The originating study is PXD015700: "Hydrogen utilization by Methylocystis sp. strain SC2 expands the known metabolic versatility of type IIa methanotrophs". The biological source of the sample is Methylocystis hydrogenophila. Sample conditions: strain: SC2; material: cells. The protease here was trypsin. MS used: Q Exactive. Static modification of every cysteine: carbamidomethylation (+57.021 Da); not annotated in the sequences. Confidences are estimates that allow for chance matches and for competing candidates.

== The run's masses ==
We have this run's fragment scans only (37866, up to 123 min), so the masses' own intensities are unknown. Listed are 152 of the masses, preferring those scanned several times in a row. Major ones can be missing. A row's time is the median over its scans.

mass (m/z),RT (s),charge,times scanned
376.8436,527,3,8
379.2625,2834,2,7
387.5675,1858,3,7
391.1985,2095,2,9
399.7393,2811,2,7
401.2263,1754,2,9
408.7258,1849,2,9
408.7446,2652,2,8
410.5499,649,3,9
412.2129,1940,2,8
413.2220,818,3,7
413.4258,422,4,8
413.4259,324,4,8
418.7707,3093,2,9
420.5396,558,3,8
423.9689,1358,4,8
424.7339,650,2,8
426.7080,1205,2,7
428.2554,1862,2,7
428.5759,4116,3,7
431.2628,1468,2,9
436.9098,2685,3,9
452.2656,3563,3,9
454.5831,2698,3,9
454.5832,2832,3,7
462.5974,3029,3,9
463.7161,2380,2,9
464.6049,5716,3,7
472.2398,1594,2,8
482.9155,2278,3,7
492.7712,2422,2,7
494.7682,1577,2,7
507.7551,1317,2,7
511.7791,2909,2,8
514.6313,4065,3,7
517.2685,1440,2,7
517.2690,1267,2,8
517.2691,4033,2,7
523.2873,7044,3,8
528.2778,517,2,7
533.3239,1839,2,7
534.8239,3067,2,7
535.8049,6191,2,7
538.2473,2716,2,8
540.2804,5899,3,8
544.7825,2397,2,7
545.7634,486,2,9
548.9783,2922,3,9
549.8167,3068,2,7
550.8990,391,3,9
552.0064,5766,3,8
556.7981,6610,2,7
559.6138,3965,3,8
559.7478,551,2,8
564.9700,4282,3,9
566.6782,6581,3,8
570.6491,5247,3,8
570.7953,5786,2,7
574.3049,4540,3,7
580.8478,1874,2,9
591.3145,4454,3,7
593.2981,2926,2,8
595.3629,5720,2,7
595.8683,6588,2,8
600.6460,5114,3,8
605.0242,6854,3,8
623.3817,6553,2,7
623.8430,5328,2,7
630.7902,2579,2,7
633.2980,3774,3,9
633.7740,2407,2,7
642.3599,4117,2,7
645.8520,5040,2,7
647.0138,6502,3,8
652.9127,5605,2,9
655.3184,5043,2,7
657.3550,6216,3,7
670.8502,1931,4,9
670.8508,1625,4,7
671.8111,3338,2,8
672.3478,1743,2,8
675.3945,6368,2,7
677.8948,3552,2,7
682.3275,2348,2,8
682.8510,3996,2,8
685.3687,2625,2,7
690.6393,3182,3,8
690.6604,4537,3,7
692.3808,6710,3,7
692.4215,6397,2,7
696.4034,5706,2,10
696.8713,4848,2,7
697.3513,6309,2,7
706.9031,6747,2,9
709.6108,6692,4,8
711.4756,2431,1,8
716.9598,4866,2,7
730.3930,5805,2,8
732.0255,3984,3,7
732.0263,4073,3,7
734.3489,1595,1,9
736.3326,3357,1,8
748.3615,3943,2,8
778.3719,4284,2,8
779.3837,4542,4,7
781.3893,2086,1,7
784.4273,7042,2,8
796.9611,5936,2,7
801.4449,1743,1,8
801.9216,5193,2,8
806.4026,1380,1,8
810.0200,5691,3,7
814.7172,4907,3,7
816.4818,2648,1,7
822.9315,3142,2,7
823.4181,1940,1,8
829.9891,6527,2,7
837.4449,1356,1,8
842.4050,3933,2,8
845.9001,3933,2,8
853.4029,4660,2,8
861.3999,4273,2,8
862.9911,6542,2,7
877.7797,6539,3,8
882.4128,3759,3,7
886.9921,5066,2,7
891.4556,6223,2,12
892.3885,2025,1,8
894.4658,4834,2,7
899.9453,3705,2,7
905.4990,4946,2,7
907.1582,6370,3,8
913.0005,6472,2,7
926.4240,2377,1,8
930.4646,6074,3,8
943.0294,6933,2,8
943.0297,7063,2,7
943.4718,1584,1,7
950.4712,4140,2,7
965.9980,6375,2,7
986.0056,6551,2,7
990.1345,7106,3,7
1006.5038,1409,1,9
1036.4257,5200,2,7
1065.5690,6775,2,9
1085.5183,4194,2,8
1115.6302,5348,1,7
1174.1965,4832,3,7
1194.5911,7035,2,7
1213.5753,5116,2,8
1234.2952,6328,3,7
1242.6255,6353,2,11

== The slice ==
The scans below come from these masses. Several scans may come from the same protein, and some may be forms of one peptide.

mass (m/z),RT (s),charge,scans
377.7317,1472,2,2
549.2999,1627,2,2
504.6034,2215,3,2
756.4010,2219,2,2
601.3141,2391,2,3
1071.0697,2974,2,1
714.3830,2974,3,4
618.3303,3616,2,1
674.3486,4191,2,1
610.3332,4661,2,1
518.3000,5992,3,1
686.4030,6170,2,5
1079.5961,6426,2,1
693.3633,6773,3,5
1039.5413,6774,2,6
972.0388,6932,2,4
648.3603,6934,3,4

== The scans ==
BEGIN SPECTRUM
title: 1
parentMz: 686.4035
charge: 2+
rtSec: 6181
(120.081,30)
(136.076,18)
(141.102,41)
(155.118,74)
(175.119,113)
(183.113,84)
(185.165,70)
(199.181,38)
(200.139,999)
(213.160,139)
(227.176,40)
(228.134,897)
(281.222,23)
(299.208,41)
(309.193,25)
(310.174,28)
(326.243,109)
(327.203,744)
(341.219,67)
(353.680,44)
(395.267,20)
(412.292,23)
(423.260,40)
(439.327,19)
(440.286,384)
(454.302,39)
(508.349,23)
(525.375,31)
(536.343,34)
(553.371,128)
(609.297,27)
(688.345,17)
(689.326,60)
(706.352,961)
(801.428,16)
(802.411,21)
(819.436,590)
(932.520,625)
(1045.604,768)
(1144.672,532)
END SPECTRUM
Peptide: NIVLIIPSFAER [99%]
Labelled peaks: 200.139 is a2, 706.352 is y6, 228.134 is b2, 1045.604 is y9, 327.203 is b3, 932.520 is y8, 819.436 is y7, 1144.672 is y10, 440.286 is b4, 213.160 is int. IV, 553.371 is b5, 175.119 is y1, 326.243 is int. IVL, 185.165 is int. IV-28, 689.326 is y6-17, 353.680 is y6^2+, 299.208 is a3, 423.260 is b4-17, 227.176 is int. LI, 199.181 is int. LI-28, 536.343 is b5-17, 525.375 is a5, 120.081 is imm F, 310.174 is b3-17, 609.297 is y5, 309.193 is b3-18, 412.292 is a4, 802.411 is y7-17, 439.327 is int. IVLI, 688.345 is y6-18, 801.428 is y7-18

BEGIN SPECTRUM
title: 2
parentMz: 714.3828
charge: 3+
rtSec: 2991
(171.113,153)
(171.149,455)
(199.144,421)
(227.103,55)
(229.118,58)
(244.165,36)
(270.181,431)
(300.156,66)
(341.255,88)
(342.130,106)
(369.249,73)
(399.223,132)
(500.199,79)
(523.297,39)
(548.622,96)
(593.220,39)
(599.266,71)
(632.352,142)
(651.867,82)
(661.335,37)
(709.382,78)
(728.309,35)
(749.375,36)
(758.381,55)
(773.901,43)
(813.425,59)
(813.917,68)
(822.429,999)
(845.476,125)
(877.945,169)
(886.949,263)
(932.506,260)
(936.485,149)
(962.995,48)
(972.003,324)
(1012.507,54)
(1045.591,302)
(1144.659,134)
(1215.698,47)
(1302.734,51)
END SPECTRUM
Peptide: VVAVEPEDSAVLSGRPPGPHK [99%]
Labelled peaks: 822.429 is y16^2+, 171.149 is a2, 270.181 is b3, 199.144 is b2, 972.003 is y19^2+, 1045.591 is y10, 886.949 is y17^2+, 932.506 is y9, 877.945 is y17-18^2+, 171.113 is int. VA, 936.485 is y18^2+, 632.352 is y6, 1144.659 is y11, 399.223 is int. VAVE, 845.476 is y8, 342.130 is int. PED, 341.255 is a4, 651.867 is y13^2+, 500.199 is int. PEDSA, 709.382 is y14^2+, 369.249 is b4, 599.266 is int. PEDSAV, 813.917 is y16-17^2+, 300.156 is int. AVE, 813.425 is y16-18^2+, 229.118 is int. VE, 227.103 is int. EP, 1302.734 is y13, 962.995 is y19-18^2+, 1215.698 is y12, 773.901 is y15^2+, 523.297 is y10^2+

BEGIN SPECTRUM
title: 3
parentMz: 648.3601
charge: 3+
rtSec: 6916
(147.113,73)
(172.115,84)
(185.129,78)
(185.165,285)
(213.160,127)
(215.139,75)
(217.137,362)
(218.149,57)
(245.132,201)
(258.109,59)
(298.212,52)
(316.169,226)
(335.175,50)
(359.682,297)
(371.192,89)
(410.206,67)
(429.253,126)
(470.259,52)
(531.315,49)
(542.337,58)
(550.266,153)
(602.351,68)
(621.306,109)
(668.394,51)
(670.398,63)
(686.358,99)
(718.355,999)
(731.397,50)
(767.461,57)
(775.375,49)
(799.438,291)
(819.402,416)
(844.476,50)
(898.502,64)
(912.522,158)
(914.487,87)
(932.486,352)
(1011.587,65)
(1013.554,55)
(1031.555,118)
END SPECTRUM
Peptide: MLALLGAELVLTPASQGMK [98%]
Labelled peaks: 718.355 is y7, 819.402 is y8, 217.137 is a2, 932.486 is y9, 359.682 is y7^2+, 799.438 is b8, 185.165 is int. LV-28, 316.169 is b3, 245.132 is b2, 912.522 is b9, 550.266 is y5, 213.160 is int. LV, 429.253 is b4, 1031.555 is y10, 621.306 is y6, 371.192 is int. LGAE, 185.129 is int. LA, 215.139 is int. LT, 147.113 is y1, 410.206 is y8^2+, 1011.587 is b10, 670.398 is b7, 258.109 is int. GAE, 542.337 is b5, 1013.554 is y10-18, 298.212 is int. LAL, 335.175 is y3

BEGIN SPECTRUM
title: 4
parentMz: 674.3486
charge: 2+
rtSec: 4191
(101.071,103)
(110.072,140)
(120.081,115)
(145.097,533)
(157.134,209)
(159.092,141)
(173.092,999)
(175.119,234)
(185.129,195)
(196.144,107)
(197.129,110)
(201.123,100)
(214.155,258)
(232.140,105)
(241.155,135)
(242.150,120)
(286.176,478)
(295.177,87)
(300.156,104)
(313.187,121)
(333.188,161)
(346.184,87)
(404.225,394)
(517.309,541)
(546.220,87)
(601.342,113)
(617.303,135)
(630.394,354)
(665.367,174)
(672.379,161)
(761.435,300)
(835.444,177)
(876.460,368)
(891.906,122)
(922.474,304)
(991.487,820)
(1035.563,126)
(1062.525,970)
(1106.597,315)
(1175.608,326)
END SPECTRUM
Peptide: TALADDMIIATGR [99%]
Labelled peaks: 173.092 is b2, 1062.525 is y10, 991.487 is y9, 517.309 is y5, 145.097 is a2, 286.176 is b3, 404.225 is y4, 876.460 is y8, 630.394 is y6, 1175.608 is y11, 761.435 is y7, 175.119 is y1, 157.134 is int. AL-28, 185.129 is int. AL, 333.188 is y3, 232.140 is y2, 300.156 is int. LAD

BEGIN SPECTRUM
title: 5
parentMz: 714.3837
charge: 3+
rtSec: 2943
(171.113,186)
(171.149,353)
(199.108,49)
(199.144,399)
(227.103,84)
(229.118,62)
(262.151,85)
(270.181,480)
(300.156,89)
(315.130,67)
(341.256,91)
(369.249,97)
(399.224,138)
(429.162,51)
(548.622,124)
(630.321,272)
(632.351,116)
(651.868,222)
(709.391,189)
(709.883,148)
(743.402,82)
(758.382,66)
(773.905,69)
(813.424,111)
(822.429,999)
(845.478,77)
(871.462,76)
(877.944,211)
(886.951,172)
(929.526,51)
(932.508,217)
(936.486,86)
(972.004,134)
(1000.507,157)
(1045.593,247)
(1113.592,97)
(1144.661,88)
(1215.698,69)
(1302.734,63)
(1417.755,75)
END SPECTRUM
The same precursor as scan 2. Recurring here: scan 2's y12, y13, y13^2+, y15^2+, y16^2+, y17^2+, y18^2+ and y19^2+.
Peptide: VVAVEPEDSAVLSGRPPGPHK [99%]
Labelled peaks: 822.429 is y16^2+, 270.181 is b3, 199.144 is b2, 171.149 is a2, 1045.593 is y10, 651.868 is y13^2+, 932.508 is y9, 877.944 is y17-18^2+, 171.113 is int. VA, 886.951 is y17^2+, 399.224 is int. VAVE, 972.004 is y19^2+, 632.351 is y6, 813.424 is y16-18^2+, 369.249 is b4, 341.256 is a4, 300.156 is int. AVE, 1144.661 is y11, 936.486 is y18^2+, 227.103 is int. EP, 845.478 is y8, 1417.755 is y14, 773.905 is y15^2+, 1215.698 is y12, 1302.734 is y13, 229.118 is int. VE, 429.162 is int. PEDS, 199.108 is int. EP-28

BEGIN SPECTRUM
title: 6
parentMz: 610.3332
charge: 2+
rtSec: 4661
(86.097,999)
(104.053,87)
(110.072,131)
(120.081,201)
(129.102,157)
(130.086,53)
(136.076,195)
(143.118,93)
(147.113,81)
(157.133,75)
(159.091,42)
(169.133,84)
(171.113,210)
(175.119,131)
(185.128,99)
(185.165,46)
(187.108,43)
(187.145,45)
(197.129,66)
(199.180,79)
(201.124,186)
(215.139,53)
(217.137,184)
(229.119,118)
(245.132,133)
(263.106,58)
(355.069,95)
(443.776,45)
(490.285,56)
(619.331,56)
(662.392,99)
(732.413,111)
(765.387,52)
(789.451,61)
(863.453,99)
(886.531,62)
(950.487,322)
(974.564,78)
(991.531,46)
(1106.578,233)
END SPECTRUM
Peptide: IGVSMIESLE(me)K [80%]
Labelled peaks: 86.097 is imm L/I, 950.487 is y8, 1106.578 is y10, 171.113 is b2, 201.124 is int. SL, 217.137 is int. MI-28, 129.102 is y1-18, 245.132 is int. MI, 732.413 is y6, 863.453 is y7, 143.118 is a2, 104.053 is imm M, 147.113 is y1, 490.285 is y4, 619.331 is y5, 130.086 is y1-17, 187.108 is int. VS

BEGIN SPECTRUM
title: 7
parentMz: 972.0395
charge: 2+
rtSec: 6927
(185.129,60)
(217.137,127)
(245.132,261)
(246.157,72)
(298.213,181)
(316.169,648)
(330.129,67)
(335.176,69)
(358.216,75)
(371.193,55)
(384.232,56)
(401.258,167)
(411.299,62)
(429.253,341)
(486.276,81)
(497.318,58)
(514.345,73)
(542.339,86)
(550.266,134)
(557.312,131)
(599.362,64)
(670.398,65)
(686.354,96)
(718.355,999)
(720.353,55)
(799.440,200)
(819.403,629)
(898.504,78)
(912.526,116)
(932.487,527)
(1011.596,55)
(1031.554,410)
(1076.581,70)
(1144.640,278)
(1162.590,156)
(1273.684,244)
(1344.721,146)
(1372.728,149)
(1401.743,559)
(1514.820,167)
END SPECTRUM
The same neutral mass as scan 3, in a different charge state and at about the same time. Recurring here: scan 3's b9, b10, y3, y5, y7, y8, y9 and y10.
Peptide: MLALLGAELVLTPASQGMK [98%]
Labelled peaks: 718.355 is y7, 316.169 is b3, 819.403 is y8, 1401.743 is y14, 932.487 is y9, 1031.554 is y10, 429.253 is b4, 1144.640 is y11, 245.132 is b2, 1273.684 is y12, 799.440 is b8, 298.213 is int. LAL, 401.258 is a4, 1514.820 is y15, 1344.721 is y13, 550.266 is y5, 217.137 is a2, 912.526 is b9, 542.339 is b5, 514.345 is a5, 335.176 is y3, 670.398 is b7, 599.362 is b6, 411.299 is int. LALL, 185.129 is int. LA, 371.193 is int. LGAE, 1011.596 is b10

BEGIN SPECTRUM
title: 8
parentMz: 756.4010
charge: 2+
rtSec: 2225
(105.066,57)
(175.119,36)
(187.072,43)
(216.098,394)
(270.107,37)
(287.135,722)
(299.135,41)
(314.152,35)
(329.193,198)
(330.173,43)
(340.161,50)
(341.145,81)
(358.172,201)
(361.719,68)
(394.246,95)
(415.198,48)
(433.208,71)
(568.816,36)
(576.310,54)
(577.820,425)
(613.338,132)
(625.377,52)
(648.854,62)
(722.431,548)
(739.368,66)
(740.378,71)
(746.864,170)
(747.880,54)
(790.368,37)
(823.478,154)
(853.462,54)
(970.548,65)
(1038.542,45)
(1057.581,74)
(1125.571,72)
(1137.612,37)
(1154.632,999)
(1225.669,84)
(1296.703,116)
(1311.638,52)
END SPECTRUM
Peptide: SQAAPSFTPPAKPGR [99%]
Labelled peaks: 1154.632 is y11, 287.135 is b3, 722.431 is y7, 577.820 is y11^2+, 216.098 is b2, 358.172 is b4, 329.193 is y3, 823.478 is y8, 613.338 is y12^2+, 1296.703 is y13, 394.246 is int. PPAK, 1225.669 is y12, 341.145 is b4-17, 1057.581 is y10, 433.208 is int. PSFT, 361.719 is y7^2+, 970.548 is y9, 648.854 is y13^2+, 625.377 is y6, 340.161 is b4-18, 270.107 is b3-17, 1137.612 is y11-17, 790.368 is b8, 175.119 is y1, 568.816 is y11-18^2+

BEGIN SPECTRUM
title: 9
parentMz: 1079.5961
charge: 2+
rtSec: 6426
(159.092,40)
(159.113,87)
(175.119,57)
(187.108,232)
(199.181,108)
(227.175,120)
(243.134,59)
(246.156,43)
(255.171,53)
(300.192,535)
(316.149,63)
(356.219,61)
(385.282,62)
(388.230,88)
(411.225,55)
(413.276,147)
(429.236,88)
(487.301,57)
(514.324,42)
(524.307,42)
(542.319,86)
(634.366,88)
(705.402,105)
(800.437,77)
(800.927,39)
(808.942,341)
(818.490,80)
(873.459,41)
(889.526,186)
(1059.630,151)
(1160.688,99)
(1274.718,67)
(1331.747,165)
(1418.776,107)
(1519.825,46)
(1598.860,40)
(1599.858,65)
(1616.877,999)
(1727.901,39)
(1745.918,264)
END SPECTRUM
Peptide: SVLIEPTSGNTGIALAFVAAAR [99%]
Labelled peaks: 1616.877 is y17, 300.192 is b3, 808.942 is y17^2+, 1745.918 is y18, 187.108 is b2, 889.526 is y9, 1331.747 is y14, 1059.630 is y11, 413.276 is b4, 227.175 is int. LI, 199.181 is int. LI-28, 1418.776 is y15, 705.402 is y7, 1160.688 is y12, 388.230 is y4, 634.366 is y6, 159.113 is a2, 542.319 is b5, 818.490 is y8, 1274.718 is y13, 1599.858 is y17-17, 385.282 is a4, 356.219 is int. LIE, 243.134 is int. IE, 487.301 is y5, 175.119 is y1, 1519.825 is y16, 246.156 is y2, 524.307 is b5-18, 514.324 is a5, 873.459 is y18^2+, 1598.860 is y17-18, 1727.901 is y18-18

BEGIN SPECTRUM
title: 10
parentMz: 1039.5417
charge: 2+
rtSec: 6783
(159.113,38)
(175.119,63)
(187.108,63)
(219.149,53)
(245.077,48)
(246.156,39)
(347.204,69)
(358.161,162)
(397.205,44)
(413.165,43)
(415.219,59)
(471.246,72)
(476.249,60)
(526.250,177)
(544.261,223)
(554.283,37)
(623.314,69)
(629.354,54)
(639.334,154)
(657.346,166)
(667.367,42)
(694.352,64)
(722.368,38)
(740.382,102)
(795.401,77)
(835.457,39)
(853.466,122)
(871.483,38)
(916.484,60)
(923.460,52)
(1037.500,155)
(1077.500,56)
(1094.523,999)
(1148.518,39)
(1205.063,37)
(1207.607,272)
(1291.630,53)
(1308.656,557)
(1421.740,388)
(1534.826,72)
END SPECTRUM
Peptide: SVIDEIITIGNQTAFETAR [99%]
Labelled peaks: 1094.523 is y10, 1308.656 is y12, 1421.740 is y13, 1207.607 is y11, 544.261 is b5, 526.250 is b5-18, 657.346 is b6, 358.161 is int. IDE, 1037.500 is y9, 639.334 is b6-18, 853.466 is b8-18, 795.401 is y7, 1534.826 is y14, 471.246 is int. IDEI, 347.204 is y3, 623.314 is y5, 694.352 is y6, 175.119 is y1, 187.108 is b2, 476.249 is y4, 415.219 is b4, 1077.500 is y10-17, 629.354 is a6, 1291.630 is y12-17, 923.460 is y8, 245.077 is int. DE, 397.205 is b4-18, 246.156 is y2, 871.483 is b8, 159.113 is a2

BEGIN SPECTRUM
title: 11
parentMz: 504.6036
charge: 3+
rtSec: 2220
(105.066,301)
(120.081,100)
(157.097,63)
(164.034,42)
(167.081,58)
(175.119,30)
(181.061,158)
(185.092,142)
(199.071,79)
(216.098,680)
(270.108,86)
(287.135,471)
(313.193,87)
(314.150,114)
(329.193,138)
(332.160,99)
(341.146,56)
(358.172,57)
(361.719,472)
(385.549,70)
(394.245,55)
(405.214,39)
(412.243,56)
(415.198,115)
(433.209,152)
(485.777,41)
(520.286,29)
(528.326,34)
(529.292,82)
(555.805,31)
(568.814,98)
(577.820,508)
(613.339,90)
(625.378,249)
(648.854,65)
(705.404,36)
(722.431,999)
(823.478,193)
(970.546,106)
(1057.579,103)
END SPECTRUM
Same neutral mass as scan 8, in a different charge state and at about the same time. Shared peaks include scan 8's y7, y7^2+, y8, y9, y10, y11^2+, y12^2+ and y13^2+.
Peptide: SQAAPSFTPPAKPGR [99%]
Labelled peaks: 722.431 is y7, 216.098 is b2, 577.820 is y11^2+, 361.719 is y7^2+, 287.135 is b3, 625.378 is y6, 823.478 is y8, 433.209 is int. PSFT, 185.092 is int. PS, 329.193 is y3, 314.150 is int. PSF-18, 970.546 is y9, 1057.579 is y10, 120.081 is imm F, 332.160 is int. PSF, 568.814 is y11-18^2+, 613.339 is y12^2+, 313.193 is y6^2+, 270.108 is b3-17, 529.292 is y10^2+, 199.071 is b2-17, 648.854 is y13^2+, 157.097 is int. PS-28, 167.081 is int. PS-18, 358.172 is b4, 341.146 is b4-17, 412.243 is y8^2+, 394.245 is int. PPAK, 485.777 is y9^2+, 705.404 is y7-17, 528.326 is y5, 175.119 is y1, 520.286 is y10-18^2+

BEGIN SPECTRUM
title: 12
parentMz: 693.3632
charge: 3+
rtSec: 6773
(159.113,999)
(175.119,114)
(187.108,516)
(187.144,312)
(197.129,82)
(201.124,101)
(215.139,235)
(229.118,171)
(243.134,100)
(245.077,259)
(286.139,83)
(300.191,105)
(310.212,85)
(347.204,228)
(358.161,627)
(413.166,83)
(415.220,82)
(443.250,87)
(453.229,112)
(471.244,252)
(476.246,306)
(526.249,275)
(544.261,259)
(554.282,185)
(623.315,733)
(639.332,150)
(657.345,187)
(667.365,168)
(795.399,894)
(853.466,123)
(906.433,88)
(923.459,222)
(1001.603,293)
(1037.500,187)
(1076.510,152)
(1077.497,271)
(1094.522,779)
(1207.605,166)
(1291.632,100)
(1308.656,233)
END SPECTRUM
Same neutral mass as scan 10, at another charge and at about the same time. The peaks in common include scan 10's y4, y5, y7, y8, y9, y10, y11 and y12.
Peptide: SVIDEIITIGNQTAFETAR [99%]
Labelled peaks: 159.113 is a2, 795.399 is y7, 1094.522 is y10, 623.315 is y5, 358.161 is int. IDE, 187.108 is b2, 187.144 is int. IT-28, 476.246 is y4, 526.249 is b5-18, 1077.497 is y10-17, 544.261 is b5, 245.077 is int. DE, 471.244 is int. IDEI, 215.139 is int. IT, 1308.656 is y12, 347.204 is y3, 923.459 is y8, 657.345 is b6, 1037.500 is y9, 229.118 is int. ID, 1207.605 is y11, 1076.510 is y10-18, 639.332 is b6-18, 853.466 is b8-18, 175.119 is y1, 453.229 is y8-18^2+, 300.191 is b3, 201.124 is int. ID-28, 243.134 is int. EI, 1291.632 is y12-17, 906.433 is y8-17, 197.129 is int. IT-18, 415.220 is b4

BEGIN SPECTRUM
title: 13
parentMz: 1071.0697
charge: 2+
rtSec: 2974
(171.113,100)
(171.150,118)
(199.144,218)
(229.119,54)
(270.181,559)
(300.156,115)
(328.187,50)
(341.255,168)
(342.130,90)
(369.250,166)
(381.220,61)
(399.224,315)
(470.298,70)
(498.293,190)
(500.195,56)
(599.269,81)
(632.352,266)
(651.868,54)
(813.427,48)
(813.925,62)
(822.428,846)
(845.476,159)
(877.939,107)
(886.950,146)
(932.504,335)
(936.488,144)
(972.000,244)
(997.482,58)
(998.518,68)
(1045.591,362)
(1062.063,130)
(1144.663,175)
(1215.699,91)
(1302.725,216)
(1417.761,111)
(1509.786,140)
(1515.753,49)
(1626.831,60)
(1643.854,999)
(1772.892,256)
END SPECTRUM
Same neutral mass as scan 2, in a different charge state and at about the same time. The peaks in common include that scan's y11, y12, y13, y13^2+, y16^2+, y17^2+, y18^2+ and y19^2+.
Peptide: VVAVEPEDSAVLSGRPPGPHK [99%]
Labelled peaks: 1643.854 is y16, 822.428 is y16^2+, 270.181 is b3, 1045.591 is y10, 932.504 is y9, 399.224 is int. VAVE, 632.352 is y6, 1772.892 is y17, 972.000 is y19^2+, 199.144 is b2, 1302.725 is y13, 498.293 is b5, 1144.663 is y11, 341.255 is a4, 369.250 is b4, 845.476 is y8, 886.950 is y17^2+, 936.488 is y18^2+, 1509.786 is b15, 1062.063 is precursor-18^2+, 171.150 is a2, 300.156 is int. AVE, 1417.761 is y14, 877.939 is y17-18^2+, 171.113 is int. VA, 1215.699 is y12, 342.130 is int. PED, 599.269 is int. PEDSAV, 470.298 is a5, 813.925 is y16-18^2+ iso1, 1626.831 is y16-17, 997.482 is b10, 500.195 is int. PEDSA, 651.868 is y13^2+, 229.119 is int. VE, 813.427 is y16-18^2+

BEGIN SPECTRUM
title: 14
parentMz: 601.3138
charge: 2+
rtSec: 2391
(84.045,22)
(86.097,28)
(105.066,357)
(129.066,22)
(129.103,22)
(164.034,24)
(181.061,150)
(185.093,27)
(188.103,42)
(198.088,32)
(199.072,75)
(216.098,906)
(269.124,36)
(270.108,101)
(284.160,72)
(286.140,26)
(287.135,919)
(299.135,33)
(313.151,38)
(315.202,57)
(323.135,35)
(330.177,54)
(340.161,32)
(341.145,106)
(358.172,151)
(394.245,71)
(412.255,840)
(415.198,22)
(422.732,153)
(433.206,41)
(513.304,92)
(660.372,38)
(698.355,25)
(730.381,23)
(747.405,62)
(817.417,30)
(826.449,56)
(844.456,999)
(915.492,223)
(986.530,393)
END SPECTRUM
Relative to scan 8, the neutral mass is about 310.17 Da lighter. The peaks in common include that scan's b2, b3 and b4. Moved by the same mass: scan 8's y6 to 315.202 (y3 here), y7 to 412.255 (y4 here), y8 to 513.304 (y5 here), y9 to 660.372 (y6 here), y10 to 747.405 (y7 here).
Peptide: SQAAPSFTPPAK [99%]
Labelled peaks: 844.456 is y8, 287.135 is b3, 216.098 is b2, 412.255 is y4, 986.530 is y10, 915.492 is y9, 422.732 is y8^2+, 358.172 is b4, 341.145 is b4-17, 270.108 is b3-17, 513.304 is y5, 199.072 is b2-17, 394.245 is y4-18, 747.405 is y7, 315.202 is y3, 826.449 is y8-18, 330.177 is a4, 188.103 is a2, 433.206 is int. PSFT, 660.372 is y6, 269.124 is b3-18, 340.161 is b4-18, 198.088 is b2-18, 185.093 is int. PS, 730.381 is y7-17, 129.103 is y1-18, 84.045 is imm Q-17

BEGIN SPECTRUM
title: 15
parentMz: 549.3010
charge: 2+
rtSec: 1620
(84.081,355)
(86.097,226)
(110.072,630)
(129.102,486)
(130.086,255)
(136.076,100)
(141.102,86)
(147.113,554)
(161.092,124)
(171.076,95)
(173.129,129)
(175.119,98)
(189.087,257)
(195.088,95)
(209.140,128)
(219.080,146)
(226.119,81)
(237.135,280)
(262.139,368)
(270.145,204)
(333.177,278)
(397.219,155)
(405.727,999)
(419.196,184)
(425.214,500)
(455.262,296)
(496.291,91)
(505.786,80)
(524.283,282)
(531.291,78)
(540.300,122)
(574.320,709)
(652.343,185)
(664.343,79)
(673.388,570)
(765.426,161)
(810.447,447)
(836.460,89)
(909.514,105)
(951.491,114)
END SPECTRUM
Peptide: no reliable match

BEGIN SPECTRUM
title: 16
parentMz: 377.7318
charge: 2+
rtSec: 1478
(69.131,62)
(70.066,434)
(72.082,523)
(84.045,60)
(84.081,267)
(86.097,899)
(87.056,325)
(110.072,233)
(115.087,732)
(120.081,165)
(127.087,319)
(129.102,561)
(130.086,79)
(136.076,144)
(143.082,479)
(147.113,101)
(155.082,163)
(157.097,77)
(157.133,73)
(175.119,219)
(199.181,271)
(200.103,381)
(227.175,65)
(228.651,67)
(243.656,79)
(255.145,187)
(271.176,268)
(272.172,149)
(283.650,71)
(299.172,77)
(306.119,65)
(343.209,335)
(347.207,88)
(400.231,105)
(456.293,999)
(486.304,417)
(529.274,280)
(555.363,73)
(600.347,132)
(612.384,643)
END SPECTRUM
Peptide: AAGVIAPR [99%]
Labelled peaks: 456.293 is y4, 86.097 is imm L/I, 115.087 is a2, 612.384 is y6, 129.102 is int. GV-28, 72.082 is imm V, 143.082 is b2, 70.066 is imm P, 200.103 is b3, 343.209 is y3, 271.176 is a4, 175.119 is y1, 255.145 is y2-17, 272.172 is y2, 157.097 is int. GV, 299.172 is b4, 555.363 is y5, 228.651 is y4^2+

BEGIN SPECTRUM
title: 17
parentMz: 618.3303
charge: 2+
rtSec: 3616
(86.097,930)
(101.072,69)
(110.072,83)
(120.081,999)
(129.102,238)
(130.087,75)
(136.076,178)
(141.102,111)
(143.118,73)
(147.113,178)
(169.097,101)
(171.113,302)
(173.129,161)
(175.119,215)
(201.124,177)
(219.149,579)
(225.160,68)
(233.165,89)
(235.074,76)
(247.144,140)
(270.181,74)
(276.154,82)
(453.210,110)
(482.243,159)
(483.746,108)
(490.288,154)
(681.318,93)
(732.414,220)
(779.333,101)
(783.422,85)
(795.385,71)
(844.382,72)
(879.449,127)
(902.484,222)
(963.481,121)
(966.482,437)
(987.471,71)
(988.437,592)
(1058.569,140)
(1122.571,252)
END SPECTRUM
Peptide: IGVSM(ox)IESLE(me)K [45%]; else IGVSM(ox)IE(me)SLEK [15%]
The site of the modification is ambiguous.
Labelled peaks for the leading candidate: 86.097 is imm L/I, 966.482 is y8, 171.113 is b2, 1122.571 is y10, 129.102 is y1-18, 902.484 is y8-64, 732.414 is y6, 147.113 is y1, 490.288 is y4, 1058.569 is y10-64, 879.449 is y7, 483.746 is y8^2+, 130.087 is y1-17, 270.181 is b3, 143.118 is a2

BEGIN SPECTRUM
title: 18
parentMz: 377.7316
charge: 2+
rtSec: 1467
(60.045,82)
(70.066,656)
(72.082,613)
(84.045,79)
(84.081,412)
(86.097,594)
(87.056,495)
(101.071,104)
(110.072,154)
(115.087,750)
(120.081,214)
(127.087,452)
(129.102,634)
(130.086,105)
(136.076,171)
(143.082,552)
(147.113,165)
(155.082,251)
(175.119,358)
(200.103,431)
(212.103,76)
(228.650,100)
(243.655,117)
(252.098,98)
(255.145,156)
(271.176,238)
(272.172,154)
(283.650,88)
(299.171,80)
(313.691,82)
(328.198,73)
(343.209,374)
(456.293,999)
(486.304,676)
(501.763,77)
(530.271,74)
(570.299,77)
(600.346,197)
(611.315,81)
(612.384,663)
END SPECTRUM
Same precursor as scan 16 and at about the same time. Recurring here: that scan's b3, b4, y1, y2, y3, y4, y4^2+ and y6.
Peptide: AAGVIAPR [99%]
Labelled peaks: 456.293 is y4, 115.087 is a2, 612.384 is y6, 70.066 is imm P, 72.082 is imm V, 86.097 is imm L/I, 143.082 is b2, 200.103 is b3, 343.209 is y3, 175.119 is y1, 271.176 is a4, 255.145 is y2-17, 272.172 is y2, 228.650 is y4^2+, 299.171 is b4

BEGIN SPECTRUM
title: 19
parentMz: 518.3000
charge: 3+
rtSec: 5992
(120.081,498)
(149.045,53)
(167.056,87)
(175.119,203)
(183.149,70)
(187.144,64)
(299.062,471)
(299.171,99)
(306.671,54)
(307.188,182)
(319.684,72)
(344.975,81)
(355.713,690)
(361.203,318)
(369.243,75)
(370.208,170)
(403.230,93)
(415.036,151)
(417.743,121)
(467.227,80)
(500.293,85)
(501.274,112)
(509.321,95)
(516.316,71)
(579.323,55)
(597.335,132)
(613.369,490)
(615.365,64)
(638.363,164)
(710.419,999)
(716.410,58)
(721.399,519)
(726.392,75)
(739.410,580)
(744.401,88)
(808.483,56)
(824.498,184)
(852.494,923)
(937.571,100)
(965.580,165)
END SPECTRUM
Peptide: IQGIGAGFVPPILDR [99%]
Labelled peaks: 710.419 is y6, 355.713 is y6^2+, 120.081 is imm F, 613.369 is y5, 175.119 is y1, 307.188 is y5^2+, 597.335 is b7, 299.171 is b3, 403.230 is y3, 744.401 is b8, 726.392 is b8-18, 516.316 is y4, 716.410 is a8, 579.323 is b7-18

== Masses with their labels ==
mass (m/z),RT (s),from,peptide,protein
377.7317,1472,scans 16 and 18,AAGVIAPR,rsfS
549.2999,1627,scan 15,unlabelled,-
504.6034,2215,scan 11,SQAAPSFTPPAKPGR,cysK
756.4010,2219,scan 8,SQAAPSFTPPAKPGR,cysK
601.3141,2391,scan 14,SQAAPSFTPPAK,cysK
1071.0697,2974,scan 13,VVAVEPEDSAVLSGRPPGPHK,cysK
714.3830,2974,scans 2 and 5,VVAVEPEDSAVLSGRPPGPHK,cysK
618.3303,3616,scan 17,IGVSM(ox)IESLE(me)K (only a guess),"cysK, if the peptide is right"
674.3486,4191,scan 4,TALADDMIIATGR,rsfS
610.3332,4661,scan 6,IGVSMIESLE(me)K (uncertain),"cysK, if the peptide is right"
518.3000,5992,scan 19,IQGIGAGFVPPILDR,cysK
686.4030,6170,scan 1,NIVLIIPSFAER,cysK
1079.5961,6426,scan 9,SVLIEPTSGNTGIALAFVAAAR,a variant or close relative of cysK
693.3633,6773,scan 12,SVIDEIITIGNQTAFETAR,cysK
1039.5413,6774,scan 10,SVIDEIITIGNQTAFETAR,cysK
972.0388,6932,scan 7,MLALLGAELVLTPASQGMK,cysK
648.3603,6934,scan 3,MLALLGAELVLTPASQGMK,cysK

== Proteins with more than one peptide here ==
- Scans 1, 2, 3, 5, 7, 8, 9, 10, 11, 12, 13, 14 and 19: 8 peptides of cysteine synthase (cysK, A0A3G8M5J6, Methylocystis rosea) or of its close relatives. Scans 6 and 17 may belong here too.
- Scans 4, 16 and 18: 2 peptides of Ribosomal silencing factor RsfS (rsfS, A0A3G8M635, Methylocystis rosea). These scans cover residues 58-70 and 88-95 of its 142 residues.